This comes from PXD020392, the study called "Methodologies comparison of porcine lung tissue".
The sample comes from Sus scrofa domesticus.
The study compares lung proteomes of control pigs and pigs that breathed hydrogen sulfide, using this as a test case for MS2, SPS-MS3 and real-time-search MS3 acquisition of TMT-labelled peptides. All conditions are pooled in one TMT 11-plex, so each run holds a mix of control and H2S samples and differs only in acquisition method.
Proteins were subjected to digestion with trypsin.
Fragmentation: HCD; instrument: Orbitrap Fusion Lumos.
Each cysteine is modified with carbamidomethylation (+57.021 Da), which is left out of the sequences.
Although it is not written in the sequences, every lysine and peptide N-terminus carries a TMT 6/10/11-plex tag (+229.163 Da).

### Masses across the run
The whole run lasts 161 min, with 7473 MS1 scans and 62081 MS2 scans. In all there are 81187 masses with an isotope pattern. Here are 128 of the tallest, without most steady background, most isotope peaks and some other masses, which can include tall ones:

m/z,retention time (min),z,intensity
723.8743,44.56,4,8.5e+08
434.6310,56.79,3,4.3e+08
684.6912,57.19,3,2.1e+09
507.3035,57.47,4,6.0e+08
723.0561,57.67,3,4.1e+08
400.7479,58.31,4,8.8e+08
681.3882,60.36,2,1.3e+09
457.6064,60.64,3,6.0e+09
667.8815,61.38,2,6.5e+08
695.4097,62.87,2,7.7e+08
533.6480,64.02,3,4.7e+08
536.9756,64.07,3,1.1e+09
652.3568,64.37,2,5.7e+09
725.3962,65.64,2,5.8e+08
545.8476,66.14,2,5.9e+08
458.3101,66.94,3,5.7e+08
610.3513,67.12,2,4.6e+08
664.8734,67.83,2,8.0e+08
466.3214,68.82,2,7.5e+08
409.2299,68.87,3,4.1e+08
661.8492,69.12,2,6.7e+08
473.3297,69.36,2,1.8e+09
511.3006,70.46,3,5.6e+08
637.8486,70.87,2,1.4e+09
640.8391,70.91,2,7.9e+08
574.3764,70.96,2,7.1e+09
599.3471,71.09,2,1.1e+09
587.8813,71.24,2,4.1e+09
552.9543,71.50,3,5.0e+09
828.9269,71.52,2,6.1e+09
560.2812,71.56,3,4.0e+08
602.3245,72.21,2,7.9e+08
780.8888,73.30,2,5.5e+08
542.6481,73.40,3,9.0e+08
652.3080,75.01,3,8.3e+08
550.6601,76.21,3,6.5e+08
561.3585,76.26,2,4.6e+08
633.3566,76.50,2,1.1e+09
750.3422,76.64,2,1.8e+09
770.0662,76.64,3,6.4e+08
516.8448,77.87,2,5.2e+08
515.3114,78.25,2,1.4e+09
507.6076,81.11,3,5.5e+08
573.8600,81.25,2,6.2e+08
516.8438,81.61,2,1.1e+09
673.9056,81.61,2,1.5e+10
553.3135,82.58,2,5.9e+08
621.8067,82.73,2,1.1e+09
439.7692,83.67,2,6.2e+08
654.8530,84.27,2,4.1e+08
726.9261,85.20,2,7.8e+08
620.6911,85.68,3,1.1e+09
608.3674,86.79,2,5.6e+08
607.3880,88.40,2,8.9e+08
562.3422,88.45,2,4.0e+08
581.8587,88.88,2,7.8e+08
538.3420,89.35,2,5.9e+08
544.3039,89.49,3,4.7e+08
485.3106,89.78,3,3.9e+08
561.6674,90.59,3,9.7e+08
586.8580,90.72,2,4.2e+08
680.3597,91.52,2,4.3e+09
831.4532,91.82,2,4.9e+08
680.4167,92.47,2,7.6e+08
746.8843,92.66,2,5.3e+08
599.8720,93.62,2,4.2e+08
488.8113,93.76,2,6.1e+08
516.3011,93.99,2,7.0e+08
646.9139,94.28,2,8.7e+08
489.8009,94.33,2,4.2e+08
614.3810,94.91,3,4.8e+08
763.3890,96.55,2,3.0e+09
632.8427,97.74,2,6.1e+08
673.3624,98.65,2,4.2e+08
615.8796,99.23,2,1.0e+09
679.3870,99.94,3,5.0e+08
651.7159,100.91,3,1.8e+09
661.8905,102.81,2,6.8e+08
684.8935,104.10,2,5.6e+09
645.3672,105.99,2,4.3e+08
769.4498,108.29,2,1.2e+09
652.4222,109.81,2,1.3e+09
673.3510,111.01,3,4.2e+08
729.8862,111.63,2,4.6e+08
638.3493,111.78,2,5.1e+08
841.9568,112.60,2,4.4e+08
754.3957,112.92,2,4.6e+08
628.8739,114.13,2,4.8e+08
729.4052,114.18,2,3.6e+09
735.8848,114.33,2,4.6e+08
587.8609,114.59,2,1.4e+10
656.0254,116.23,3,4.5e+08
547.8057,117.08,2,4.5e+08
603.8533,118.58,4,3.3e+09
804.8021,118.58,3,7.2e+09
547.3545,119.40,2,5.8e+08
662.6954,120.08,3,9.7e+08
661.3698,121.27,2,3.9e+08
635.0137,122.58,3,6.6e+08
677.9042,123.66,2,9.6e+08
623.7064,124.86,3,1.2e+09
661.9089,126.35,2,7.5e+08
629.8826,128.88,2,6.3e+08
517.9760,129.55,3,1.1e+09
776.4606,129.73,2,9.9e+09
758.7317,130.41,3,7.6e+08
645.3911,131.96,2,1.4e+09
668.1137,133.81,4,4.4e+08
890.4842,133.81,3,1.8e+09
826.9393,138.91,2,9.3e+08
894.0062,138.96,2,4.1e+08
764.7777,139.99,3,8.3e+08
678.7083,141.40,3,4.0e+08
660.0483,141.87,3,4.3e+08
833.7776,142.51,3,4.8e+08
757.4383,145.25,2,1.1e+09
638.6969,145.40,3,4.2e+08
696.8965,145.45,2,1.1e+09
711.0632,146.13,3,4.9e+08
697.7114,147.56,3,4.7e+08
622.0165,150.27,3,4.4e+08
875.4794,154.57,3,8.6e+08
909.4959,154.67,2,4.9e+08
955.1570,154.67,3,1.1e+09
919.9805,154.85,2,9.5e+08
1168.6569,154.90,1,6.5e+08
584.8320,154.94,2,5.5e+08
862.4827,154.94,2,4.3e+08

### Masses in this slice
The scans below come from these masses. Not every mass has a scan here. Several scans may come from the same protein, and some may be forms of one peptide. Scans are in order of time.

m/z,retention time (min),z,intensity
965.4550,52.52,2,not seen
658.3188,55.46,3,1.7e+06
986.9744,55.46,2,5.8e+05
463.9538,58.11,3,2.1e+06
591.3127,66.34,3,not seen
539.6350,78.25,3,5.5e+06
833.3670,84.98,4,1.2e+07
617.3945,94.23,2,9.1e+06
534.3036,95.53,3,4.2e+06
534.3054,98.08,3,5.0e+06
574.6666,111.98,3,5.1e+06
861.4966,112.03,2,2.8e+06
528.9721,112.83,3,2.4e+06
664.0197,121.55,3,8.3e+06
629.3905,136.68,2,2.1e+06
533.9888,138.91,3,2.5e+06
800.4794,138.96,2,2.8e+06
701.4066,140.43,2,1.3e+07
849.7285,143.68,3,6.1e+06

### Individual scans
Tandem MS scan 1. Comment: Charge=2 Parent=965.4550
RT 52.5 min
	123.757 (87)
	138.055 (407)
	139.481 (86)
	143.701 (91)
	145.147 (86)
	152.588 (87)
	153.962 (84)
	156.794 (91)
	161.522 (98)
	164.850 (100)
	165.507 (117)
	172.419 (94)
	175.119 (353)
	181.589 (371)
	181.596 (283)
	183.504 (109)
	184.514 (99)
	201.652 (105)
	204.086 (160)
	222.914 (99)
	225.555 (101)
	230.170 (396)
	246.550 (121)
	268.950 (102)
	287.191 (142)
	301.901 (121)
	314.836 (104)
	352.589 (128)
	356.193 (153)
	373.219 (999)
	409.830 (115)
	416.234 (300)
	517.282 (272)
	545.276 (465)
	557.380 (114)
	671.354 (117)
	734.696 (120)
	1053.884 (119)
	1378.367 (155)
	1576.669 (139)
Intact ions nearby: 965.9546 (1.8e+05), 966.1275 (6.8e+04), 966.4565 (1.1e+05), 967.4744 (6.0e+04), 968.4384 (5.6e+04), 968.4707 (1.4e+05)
Peak annotations: -
Candidate: no reliable match

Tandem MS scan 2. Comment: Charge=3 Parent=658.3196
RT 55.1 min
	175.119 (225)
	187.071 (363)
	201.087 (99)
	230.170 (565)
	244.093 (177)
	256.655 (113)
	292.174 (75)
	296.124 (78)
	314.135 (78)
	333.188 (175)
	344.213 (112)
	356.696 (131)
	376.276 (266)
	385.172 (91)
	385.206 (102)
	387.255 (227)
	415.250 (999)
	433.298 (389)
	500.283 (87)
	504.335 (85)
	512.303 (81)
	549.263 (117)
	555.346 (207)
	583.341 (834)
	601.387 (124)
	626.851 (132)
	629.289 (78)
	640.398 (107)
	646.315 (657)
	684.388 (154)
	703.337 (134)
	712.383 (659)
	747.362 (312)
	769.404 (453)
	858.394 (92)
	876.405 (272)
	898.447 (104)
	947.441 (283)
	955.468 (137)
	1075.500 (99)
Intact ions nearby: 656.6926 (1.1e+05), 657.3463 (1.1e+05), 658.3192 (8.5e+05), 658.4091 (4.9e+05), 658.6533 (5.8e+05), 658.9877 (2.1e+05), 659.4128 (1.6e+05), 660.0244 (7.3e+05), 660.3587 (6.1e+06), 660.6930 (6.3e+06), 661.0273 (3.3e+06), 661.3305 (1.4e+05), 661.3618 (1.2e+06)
Peak annotations: 415.250: b3, 583.341: b5, 712.383: b6, 646.315: y6, 230.170: tag ion, 769.404: b7, 187.071: internal EG, 747.362: y7, 947.441: y9, 876.405: y8, 387.255: a3, 175.119: y1, 555.346: a5, 244.093: internal GEG, 333.188: y3, 684.388: a6, 955.468: b9, 549.263: y5, 344.213: b2, 898.447: b8, 201.087: internal AE, 1075.500: y11, 858.394: y8-H2O, 385.172: internal PSEA, 512.303: b4, 629.289: y6-NH3, 314.135: internal PSE, 296.124: internal PSE-H2O
Candidate: GGAPAEGEGAAETPSEASR (prob. 99%)
From: DNA (cytosine-5-)-methyltransferase (DNMT3A, A0A4X1TWZ0)

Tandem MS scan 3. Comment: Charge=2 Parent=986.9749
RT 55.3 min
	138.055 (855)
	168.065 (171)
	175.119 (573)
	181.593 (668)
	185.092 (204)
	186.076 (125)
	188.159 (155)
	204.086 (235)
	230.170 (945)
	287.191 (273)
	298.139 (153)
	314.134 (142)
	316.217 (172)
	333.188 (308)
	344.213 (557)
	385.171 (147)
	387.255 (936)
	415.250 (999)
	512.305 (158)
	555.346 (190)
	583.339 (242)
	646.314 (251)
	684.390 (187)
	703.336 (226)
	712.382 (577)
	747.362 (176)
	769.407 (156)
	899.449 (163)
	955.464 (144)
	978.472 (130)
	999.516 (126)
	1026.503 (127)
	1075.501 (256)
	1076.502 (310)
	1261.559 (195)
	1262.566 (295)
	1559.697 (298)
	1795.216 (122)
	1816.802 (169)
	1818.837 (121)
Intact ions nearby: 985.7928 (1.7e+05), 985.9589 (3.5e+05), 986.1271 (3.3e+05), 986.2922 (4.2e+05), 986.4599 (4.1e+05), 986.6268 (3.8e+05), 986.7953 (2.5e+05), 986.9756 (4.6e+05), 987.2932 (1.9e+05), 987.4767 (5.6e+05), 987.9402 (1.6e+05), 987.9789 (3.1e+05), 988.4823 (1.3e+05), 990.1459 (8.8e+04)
The same neutral mass as scan 2, at another charge and at about the same time. The peaks in common include scan 2's b6, b7, b9, y1, y3, y6, y7 and y11.
Peak annotations: 415.250: b3, 230.170: tag ion, 387.255: a3, 712.382: b6, 175.119: y1, 344.213: b2, 1076.502: y11 isotope, 333.188: y3, 1262.566: y13 isotope, 287.191: b1, 1075.501: y11, 646.314: y6, 583.339: b5, 185.092: internal PS, 1261.559: y13, 555.346: a5, 684.390: a6, 747.362: y7, 316.217: a2, 512.305: b4, 769.407: b7, 298.139: internal PAE, 385.171: internal PSEA, 955.464: b9, 314.134: internal PSE, 1026.503: b10
Candidate: GGAPAEGEGAAETPSEASR (prob. 99%)
From: DNA (cytosine-5-)-methyltransferase (DNMT3A, A0A4X1TWZ0)

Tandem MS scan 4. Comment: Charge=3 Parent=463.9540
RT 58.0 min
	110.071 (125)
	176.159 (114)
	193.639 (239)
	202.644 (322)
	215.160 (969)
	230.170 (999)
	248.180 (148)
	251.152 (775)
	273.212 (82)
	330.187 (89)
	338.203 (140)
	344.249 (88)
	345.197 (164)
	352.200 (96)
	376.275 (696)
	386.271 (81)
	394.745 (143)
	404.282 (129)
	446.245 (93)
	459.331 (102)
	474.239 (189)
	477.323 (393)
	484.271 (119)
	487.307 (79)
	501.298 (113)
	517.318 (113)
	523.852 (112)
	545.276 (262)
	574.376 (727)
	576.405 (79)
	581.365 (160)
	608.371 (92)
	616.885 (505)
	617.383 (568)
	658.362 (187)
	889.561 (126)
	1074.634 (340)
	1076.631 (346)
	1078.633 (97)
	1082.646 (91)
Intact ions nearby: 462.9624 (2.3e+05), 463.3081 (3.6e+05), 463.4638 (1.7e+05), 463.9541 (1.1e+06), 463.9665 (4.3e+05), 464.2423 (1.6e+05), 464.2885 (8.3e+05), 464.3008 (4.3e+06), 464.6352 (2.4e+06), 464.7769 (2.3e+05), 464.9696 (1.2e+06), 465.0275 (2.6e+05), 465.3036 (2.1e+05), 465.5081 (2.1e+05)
Peak annotations: -
Candidate: not identified

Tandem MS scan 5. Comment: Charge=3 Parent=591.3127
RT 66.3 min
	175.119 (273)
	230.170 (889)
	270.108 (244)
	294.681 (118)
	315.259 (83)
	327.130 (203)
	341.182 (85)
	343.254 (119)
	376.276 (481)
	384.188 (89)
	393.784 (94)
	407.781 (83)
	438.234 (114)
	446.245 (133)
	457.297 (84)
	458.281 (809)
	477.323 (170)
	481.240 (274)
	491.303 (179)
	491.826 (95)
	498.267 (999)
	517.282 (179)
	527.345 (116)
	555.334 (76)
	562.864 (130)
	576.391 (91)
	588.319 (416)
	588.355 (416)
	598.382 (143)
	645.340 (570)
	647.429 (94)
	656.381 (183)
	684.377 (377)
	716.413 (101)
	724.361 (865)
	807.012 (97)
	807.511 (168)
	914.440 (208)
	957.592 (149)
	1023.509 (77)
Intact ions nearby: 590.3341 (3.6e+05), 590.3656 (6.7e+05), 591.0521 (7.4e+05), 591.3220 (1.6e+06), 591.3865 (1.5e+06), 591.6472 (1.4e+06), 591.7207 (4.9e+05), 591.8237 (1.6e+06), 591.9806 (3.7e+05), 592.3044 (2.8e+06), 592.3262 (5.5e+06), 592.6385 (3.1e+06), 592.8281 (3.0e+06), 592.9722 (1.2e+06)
Peak annotations: 230.170: tag ion, 645.340: b5, 376.276: y1, 588.355: y3, 588.319: b4, 481.240: y14+++, 270.108: internal PGD, 914.440: b8, 327.130: internal GPGD, 491.303: y2, 517.282: b3, 446.245: b2, 294.681: y3++, 716.413: y5
Candidate: TDAAGPGDAAGAPDK (prob. 99%)
From: FHA domain-containing protein (A0A8D1H586)
Probably co-isolated: LDPEPPER (2+), giving 175.119: y1, 458.281: b2, 498.267: y4, 555.334: b3, 684.377: b4, 724.361: y6

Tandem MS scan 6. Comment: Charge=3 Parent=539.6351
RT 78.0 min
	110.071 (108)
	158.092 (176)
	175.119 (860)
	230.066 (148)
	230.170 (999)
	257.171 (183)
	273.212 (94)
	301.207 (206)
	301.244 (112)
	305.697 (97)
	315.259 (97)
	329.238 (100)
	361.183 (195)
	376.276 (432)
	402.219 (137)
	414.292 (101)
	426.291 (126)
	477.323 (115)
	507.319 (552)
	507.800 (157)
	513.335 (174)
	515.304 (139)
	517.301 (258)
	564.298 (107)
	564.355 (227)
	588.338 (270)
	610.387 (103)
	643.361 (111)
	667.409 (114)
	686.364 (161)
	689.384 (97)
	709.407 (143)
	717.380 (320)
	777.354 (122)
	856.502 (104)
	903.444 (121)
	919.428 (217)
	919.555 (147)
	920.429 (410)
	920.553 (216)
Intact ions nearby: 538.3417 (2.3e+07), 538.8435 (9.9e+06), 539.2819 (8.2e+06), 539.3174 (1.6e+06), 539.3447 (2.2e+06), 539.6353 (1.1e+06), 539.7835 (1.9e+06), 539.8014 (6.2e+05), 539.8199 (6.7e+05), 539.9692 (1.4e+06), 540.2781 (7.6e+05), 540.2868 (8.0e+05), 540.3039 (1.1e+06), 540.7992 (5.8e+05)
Peak annotations: 230.170: tag ion, 376.276: y1, 257.171: y2++, 513.335: y2, 667.409: y4, 110.071: immonium H, 610.387: y3, 305.697: y3++
Candidate: M[+15.9949]M[+15.9949]ALELGPHK (prob. 90%)
From: L-xylulose reductase (A0A8D1S7P3)

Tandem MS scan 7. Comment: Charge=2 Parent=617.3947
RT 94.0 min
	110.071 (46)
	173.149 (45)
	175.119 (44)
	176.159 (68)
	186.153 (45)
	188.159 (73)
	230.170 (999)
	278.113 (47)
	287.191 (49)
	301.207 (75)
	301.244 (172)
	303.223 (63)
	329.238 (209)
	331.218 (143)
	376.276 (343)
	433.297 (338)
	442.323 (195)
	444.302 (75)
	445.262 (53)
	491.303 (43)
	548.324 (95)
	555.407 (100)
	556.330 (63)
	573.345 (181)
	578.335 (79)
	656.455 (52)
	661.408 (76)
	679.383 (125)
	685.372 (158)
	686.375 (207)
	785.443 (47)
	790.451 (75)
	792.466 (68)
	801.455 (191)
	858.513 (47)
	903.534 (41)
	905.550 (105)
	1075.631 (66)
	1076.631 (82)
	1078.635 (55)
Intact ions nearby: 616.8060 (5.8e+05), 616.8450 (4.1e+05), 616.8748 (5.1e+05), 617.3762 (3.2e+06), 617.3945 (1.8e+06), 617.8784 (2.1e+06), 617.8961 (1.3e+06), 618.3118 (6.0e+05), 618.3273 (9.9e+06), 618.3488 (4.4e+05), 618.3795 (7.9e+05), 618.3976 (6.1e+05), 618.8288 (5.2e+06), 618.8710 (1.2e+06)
Peak annotations: 230.170: tag ion, 376.276: y1, 329.238: b1, 442.323: b2, 301.244: a1, 679.383: y4, 905.550: y6, 555.407: b3, 578.335: y3, 792.466: y5, 656.455: b4, 858.513: b6, 491.303: y2
Candidate: VLLTSDK (prob. 99%)
From: CCR4-NOT transcription complex subunit 1 (CNOT1, A0A0B8RTU0)
Probably co-isolated: TIELDGK (2+), giving 433.297: y2, 444.302: b2, 548.324: y3, 573.345: b3, 661.408: y4, 790.451: y5, 801.455: b5, 903.534: y6

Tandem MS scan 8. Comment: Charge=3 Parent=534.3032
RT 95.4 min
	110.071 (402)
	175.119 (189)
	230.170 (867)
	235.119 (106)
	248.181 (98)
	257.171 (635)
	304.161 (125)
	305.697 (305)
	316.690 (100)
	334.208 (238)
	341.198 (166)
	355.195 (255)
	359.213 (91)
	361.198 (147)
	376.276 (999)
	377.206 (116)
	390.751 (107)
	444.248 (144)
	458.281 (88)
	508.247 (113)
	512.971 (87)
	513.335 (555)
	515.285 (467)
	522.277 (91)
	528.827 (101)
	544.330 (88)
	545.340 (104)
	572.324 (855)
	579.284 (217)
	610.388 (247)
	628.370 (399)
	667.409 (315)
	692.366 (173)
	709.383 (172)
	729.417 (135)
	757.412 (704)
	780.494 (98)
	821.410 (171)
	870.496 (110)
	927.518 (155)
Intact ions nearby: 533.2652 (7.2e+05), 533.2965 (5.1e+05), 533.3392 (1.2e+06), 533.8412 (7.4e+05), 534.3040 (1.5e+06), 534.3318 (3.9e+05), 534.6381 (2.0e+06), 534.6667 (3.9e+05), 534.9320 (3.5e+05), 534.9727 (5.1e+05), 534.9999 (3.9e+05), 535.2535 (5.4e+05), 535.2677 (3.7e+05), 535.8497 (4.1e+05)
Compared with scan 6, this peptide measures about 16.00 Da lighter. Shared peaks include scan 6's y1, y2, y2++, y3, y3++ and y4.
Peak annotations: 376.276: y1, 230.170: tag ion, 757.412: b5-CH4SO, 257.171: y2++, 513.335: y2, 515.285: b3-CH4SO, 110.071: immonium H, 628.370: b4-CH4SO, 667.409: y4, 305.697: y3++, 610.388: y3, 334.208: y4++, 579.284: b3, 692.366: b4, 821.410: b5, 927.518: b7-CH4SO, 444.248: b2-CH4SO, 377.206: b1, 508.247: b2, 870.496: b6-CH4SO, 390.751: y5++, 235.119: internal PH, 780.494: y5, 512.971: precursor-CH4SO+++
Candidate: M[+15.9949]MALELGPHK (prob. 95%); MM[+15.9949]ALELGPHK (prob. 5%)
From: L-xylulose reductase (A0A8D1S7P3)

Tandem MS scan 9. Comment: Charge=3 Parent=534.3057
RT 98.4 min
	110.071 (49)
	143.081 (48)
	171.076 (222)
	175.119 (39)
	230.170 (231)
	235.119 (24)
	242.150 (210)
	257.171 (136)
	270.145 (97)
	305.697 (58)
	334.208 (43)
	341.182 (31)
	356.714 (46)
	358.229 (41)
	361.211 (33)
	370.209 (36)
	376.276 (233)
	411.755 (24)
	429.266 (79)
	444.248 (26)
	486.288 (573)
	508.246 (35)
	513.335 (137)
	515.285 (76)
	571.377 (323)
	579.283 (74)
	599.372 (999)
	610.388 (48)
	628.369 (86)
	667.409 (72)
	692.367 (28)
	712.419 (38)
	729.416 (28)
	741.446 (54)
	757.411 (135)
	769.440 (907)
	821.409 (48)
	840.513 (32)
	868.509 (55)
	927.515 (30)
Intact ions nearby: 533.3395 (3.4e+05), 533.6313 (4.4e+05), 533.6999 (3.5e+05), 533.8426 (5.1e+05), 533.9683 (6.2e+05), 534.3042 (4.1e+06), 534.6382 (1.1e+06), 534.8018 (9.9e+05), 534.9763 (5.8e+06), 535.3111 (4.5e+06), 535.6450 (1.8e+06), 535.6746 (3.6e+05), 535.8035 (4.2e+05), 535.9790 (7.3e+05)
The same precursor as scan 8, but 3 min later. A modification may sit on another residue here, which would move the fragments between the two sites. Shared peaks include that scan's b5, y1, y2, y2++, y3, y3++, y4 and y4++.
Peak annotations: 376.276: y1, 230.170: tag ion, 513.335: y2, 257.171: y2++, 757.411: b5-CH4SO, 628.369: b4-CH4SO, 515.285: b3-CH4SO, 579.283: b3, 667.409: y4, 305.697: y3++, 110.071: immonium H, 610.388: y3, 821.409: b5, 334.208: y4++, 508.246: b2, 361.211: b1, 927.515: b7-CH4SO, 692.367: b4, 444.248: b2-CH4SO
Candidate: MM[+15.9949]ALELGPHK (prob. 95%); M[+15.9949]MALELGPHK (prob. 5%)
From: L-xylulose reductase (A0A8D1S7P3)

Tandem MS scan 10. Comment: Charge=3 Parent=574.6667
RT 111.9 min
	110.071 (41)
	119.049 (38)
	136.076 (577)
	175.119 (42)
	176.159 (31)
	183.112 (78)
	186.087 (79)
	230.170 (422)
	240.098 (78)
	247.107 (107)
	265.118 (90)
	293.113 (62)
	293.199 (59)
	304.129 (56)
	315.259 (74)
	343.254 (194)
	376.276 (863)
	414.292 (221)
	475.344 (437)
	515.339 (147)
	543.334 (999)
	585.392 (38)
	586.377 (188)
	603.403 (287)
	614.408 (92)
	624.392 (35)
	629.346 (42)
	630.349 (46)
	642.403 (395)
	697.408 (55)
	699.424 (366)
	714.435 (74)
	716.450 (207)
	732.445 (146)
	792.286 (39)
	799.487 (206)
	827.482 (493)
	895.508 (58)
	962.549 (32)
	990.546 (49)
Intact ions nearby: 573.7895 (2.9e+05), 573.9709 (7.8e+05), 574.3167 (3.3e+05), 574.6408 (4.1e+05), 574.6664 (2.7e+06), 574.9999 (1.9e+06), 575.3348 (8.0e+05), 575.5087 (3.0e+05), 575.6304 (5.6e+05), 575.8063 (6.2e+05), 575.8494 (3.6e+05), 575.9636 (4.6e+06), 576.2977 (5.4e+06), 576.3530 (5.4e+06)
Peak annotations: 543.334: b3, 376.276: y1, 136.076: immonium Y, 827.482: b6, 475.344: y2, 230.170: tag ion, 642.403: b4, 699.424: b5, 603.403: y3, 414.292: b2, 799.487: a6, 343.254: b1, 586.377: y3-NH3, 515.339: a3, 732.445: y4, 614.408: a4, 265.118: internal YE-CO, 186.087: internal GQ, 315.259: a1, 714.435: y4-H2O, 293.113: internal YE, 895.508: y5, 990.546: b7, 585.392: y3-H2O, 624.392: b4-H2O, 962.549: a7
Candidate: LAEVGQYEQVK (prob. 99%)
From: CCR4-NOT transcription complex subunit 1 (CNOT1, A0A0B8RTU0)

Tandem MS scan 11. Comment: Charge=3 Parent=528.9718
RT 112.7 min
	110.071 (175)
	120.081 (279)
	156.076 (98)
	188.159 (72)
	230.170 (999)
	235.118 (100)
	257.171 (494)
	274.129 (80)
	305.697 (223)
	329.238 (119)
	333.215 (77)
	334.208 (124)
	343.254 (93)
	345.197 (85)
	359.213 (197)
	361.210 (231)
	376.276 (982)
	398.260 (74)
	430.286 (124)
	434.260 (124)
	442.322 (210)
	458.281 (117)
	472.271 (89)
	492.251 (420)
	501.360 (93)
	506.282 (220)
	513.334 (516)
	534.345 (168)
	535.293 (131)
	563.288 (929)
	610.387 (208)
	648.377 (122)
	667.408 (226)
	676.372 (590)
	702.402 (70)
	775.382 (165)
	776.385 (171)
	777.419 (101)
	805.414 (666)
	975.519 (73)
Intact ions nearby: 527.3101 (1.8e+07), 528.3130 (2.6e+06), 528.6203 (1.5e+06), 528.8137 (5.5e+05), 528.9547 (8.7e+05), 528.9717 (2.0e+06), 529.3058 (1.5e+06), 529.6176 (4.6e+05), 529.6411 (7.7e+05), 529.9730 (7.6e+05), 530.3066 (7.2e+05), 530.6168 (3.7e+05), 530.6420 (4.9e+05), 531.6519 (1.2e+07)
Against scan 8, this peptide measures about 15.99 Da lighter. The peaks in common include scan 8's y1, y2, y2++, y3, y3++, y4 and y4++. Shifted by that mass: that scan's b1 to 361.210, b2 to 492.251, b3 to 563.288, b4 to 676.372, b5 to 805.414.
Peak annotations: 230.170: tag ion, 376.276: y1, 563.288: b3, 805.414: b5, 676.372: b4, 513.334: y2, 257.171: y2++, 492.251: b2, 361.210: b1, 667.408: y4, 305.697: y3++, 610.387: y3, 110.071: immonium H, 535.293: a3, 334.208: y4++, 648.377: a4, 777.419: a5, 235.118: internal PH, 333.215: a1, 975.519: b7
Candidate: MMALELGPHK (prob. 99%)
From: L-xylulose reductase (A0A8D1S7P3)

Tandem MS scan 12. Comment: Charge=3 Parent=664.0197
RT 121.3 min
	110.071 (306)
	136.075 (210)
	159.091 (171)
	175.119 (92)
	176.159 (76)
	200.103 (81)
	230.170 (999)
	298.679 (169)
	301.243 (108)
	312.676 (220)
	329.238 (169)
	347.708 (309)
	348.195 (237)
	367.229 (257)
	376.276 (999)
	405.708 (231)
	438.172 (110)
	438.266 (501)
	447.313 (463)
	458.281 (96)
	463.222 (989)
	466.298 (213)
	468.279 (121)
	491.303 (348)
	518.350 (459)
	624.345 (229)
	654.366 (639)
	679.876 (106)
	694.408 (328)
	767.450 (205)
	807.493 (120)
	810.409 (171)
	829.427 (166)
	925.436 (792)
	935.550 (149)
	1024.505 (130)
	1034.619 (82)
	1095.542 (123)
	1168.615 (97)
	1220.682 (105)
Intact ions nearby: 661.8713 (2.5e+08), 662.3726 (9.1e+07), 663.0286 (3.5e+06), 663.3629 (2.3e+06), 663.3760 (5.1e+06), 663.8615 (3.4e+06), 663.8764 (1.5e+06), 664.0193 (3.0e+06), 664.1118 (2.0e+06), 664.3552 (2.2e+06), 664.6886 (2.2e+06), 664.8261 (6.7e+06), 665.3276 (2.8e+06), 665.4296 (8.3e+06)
Peak annotations: 376.276: y1, 230.170: tag ion, 463.222: b6++, 925.436: b6, 654.366: y3, 438.266: b2, 491.303: y2, 110.071: immonium H, 367.229: b1, 348.195: b4++, 405.708: b5++, 624.345: b3, 312.676: b3++, 136.075: immonium Y, 767.450: y4, 159.091: immonium W, 810.409: b5, 1024.505: b7, 1095.542: b8, 200.103: internal AQ
Candidate: HAWADDVAQIYDK (prob. 99%)
From: CCR4-NOT transcription complex subunit 1 (CNOT1, A0A0B8RTU0)
Probably co-isolated: VHLDIQVGEHANDYAEIAAK (4+), giving 447.313: y2, 466.298: b2, 518.350: y3, 694.408: b4, 807.493: b5, 935.550: b6, 1034.619: b7, 1220.682: b9

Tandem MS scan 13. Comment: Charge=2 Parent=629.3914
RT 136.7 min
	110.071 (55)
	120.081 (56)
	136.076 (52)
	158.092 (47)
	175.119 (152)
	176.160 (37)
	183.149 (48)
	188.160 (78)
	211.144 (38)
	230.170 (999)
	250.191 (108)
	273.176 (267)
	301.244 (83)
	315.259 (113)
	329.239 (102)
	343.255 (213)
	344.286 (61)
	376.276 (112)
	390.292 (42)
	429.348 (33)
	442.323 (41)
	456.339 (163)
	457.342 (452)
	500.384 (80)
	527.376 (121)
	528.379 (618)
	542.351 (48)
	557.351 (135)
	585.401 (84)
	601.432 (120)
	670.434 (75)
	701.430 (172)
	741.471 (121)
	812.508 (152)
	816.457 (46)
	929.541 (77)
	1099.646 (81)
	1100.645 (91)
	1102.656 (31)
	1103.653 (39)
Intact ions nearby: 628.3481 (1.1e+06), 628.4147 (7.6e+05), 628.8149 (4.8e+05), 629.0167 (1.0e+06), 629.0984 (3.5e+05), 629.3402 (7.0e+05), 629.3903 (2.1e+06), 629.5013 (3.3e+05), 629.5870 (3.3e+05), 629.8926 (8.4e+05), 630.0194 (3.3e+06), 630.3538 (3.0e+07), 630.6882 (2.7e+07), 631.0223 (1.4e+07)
Peak annotations: 230.170: tag ion, 701.430: y7, 175.119: y1, 812.508: b6, 557.351: b3, 741.471: b5, 329.239: b1, 301.244: a1, 929.541: y9, 670.434: b4, 158.092: y1-NH3, 816.457: y8, 442.323: b2
Candidate: VIDLAALASR (prob. 99%)
From: CCR4-NOT transcription complex subunit 1 (CNOT1, A0A0B8RTU0)

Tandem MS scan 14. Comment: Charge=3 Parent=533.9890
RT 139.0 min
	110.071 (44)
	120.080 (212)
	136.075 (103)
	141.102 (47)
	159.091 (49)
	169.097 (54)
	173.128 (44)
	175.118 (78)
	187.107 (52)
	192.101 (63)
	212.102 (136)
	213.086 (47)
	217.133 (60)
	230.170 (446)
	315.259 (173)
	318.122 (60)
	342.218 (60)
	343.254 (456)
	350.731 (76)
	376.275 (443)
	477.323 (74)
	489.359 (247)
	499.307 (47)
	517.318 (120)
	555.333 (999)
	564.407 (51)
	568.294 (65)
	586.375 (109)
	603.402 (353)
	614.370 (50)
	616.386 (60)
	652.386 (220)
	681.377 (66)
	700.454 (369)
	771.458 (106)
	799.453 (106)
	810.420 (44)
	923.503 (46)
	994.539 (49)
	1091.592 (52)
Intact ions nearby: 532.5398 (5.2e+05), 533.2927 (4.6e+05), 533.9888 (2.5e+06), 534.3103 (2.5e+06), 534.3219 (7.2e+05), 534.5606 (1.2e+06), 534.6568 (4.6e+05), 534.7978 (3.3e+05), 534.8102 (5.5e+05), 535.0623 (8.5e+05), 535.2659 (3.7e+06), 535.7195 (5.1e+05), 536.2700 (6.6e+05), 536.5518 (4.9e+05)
Peak annotations: 555.333: b3, 343.254: b1, 230.170: tag ion, 376.275: y1, 700.454: y4, 603.402: y3, 489.359: y2, 652.386: b4, 120.080: immonium F, 315.259: a1, 212.102: internal PN, 586.375: y3-NH3, 799.453: b5, 771.458: a5, 350.731: y4++, 342.218: y4-NH3++, 213.086: internal PD
Candidate: LPDPFTPNLK (prob. 99%)
From: CCR4-NOT transcription complex subunit 1 (CNOT1, A0A0B8RTU0)
Probably co-isolated: ISSVQSIVPALEIANAHR (4+), giving 175.118: y1, 517.318: b3, 568.294: y5, 616.386: b4, 681.377: y6, 810.420: y7, 923.503: y8, 994.539: y9, 1091.592: y10

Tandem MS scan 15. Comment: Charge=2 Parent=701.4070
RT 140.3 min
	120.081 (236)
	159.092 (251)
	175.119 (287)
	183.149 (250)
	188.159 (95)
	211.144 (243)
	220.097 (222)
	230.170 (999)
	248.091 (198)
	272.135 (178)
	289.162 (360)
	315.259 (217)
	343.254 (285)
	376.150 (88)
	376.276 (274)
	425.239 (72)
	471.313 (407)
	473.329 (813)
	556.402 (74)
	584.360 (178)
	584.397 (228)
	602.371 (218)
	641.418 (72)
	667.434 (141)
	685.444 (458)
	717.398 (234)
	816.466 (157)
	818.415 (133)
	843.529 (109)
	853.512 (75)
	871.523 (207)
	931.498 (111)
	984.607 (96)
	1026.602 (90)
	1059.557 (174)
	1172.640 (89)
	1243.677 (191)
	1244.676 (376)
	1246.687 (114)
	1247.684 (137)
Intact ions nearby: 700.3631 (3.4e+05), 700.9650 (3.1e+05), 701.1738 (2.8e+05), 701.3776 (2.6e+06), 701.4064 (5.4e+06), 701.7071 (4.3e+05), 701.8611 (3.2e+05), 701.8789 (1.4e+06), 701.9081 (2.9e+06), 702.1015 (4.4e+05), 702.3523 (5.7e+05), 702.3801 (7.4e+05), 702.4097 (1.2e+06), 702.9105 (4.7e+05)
Peak annotations: 230.170: tag ion, 685.444: b4, 471.313: b2, 289.162: y2, 175.119: y1, 343.254: b1, 159.092: immonium W, 584.397: b3, 315.259: a1, 871.523: b5, 272.135: y2-NH3, 1059.557: y8, 667.434: b4-H2O, 818.415: y6, 931.498: y7, 843.529: a5, 984.607: b6, 853.512: b5-H2O, 556.402: a3
Candidate: LQLTWLENR (prob. 99%)
From: Signal regulatory protein alpha (SIRPA, A0A8D0UDV2)

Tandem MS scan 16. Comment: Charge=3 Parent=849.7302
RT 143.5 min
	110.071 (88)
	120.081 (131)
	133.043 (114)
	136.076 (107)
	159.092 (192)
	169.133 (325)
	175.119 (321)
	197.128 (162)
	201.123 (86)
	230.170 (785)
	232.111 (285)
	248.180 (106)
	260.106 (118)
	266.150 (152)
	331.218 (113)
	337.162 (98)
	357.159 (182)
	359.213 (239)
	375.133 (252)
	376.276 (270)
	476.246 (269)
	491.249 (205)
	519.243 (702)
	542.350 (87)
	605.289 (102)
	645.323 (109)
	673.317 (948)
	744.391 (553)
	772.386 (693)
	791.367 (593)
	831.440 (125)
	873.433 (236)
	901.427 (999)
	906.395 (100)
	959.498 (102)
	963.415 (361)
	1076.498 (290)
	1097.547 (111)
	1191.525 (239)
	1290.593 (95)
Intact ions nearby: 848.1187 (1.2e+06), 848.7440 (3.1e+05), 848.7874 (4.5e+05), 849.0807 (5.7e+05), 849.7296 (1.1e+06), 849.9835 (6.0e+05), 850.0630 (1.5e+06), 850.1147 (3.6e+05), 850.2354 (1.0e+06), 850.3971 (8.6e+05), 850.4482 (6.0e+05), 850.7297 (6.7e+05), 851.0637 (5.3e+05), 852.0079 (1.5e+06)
Peak annotations: 901.427: b6, 673.317: b4, 230.170: tag ion, 519.243: b2, 772.386: b5, 791.367: y6, 744.391: a5, 963.415: y8, 169.133: internal PV-CO, 175.119: y1, 1076.498: y9, 232.111: internal VC-CO, 476.246: y4, 375.133: internal CVD, 359.213: b1, 1191.525: y10, 873.433: a6, 491.249: a2, 159.092: immonium W, 357.159: internal PVC, 197.128: internal PV, 260.106: internal VC, 133.043: immonium C(cam), 331.218: a1, 1097.547: b8, 645.323: a4, 605.289: y5, 906.395: y7, 1290.593: y11
Candidate: ECPGVEPVCVDLGDWEATER (prob. 99%)
From: L-xylulose reductase (A0A8D1S7P3)

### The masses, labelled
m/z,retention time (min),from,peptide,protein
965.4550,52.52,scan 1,unknown,-
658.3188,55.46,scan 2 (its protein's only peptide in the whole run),GGAPAEGEGAAETPSEASR,DNMT3A (rests on one peptide)
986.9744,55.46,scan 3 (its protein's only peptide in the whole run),GGAPAEGEGAAETPSEASR,DNMT3A (rests on one peptide)
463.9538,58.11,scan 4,unknown,-
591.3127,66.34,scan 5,TDAAGPGDAAGAPDK,FHA domain-containing protein (A0A8D1H586)
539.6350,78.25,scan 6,M[+15.9949]M[+15.9949]ALELGPHK,L-xylulose reductase (A0A8D1S7P3)
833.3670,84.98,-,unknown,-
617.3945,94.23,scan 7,VLLTSDK,CNOT1
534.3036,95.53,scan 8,M[+15.9949]MALELGPHK (site uncertain),L-xylulose reductase (A0A8D1S7P3)
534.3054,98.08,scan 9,MM[+15.9949]ALELGPHK (site uncertain),L-xylulose reductase (A0A8D1S7P3)
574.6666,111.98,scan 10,LAEVGQYEQVK,CNOT1
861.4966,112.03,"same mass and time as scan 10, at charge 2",LAEVGQYEQVK,CNOT1
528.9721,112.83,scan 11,MMALELGPHK,L-xylulose reductase (A0A8D1S7P3)
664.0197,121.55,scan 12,HAWADDVAQIYDK,CNOT1
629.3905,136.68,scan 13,VIDLAALASR,CNOT1
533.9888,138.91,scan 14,LPDPFTPNLK,CNOT1
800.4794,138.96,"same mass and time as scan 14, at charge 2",LPDPFTPNLK,CNOT1
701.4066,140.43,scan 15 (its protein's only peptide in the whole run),LQLTWLENR,SIRPA (rests on one peptide)
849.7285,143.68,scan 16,ECPGVEPVCVDLGDWEATER,L-xylulose reductase (A0A8D1S7P3)

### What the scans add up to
- Scans 6, 8, 9, 11 and 16: 2 peptides of L-xylulose reductase (A0A8D1S7P3). These scans cover residues 50-69 and 162-171 of its 281 residues.
- Scans 7, 10, 12, 13 and 14: 5 peptides of CCR4-NOT transcription complex subunit 1 (CNOT1, A0A0B8RTU0). These scans cover residues 460-470, 582-591, 1175-1181, 1601-1613 and 2141-2150 of its 2375 residues.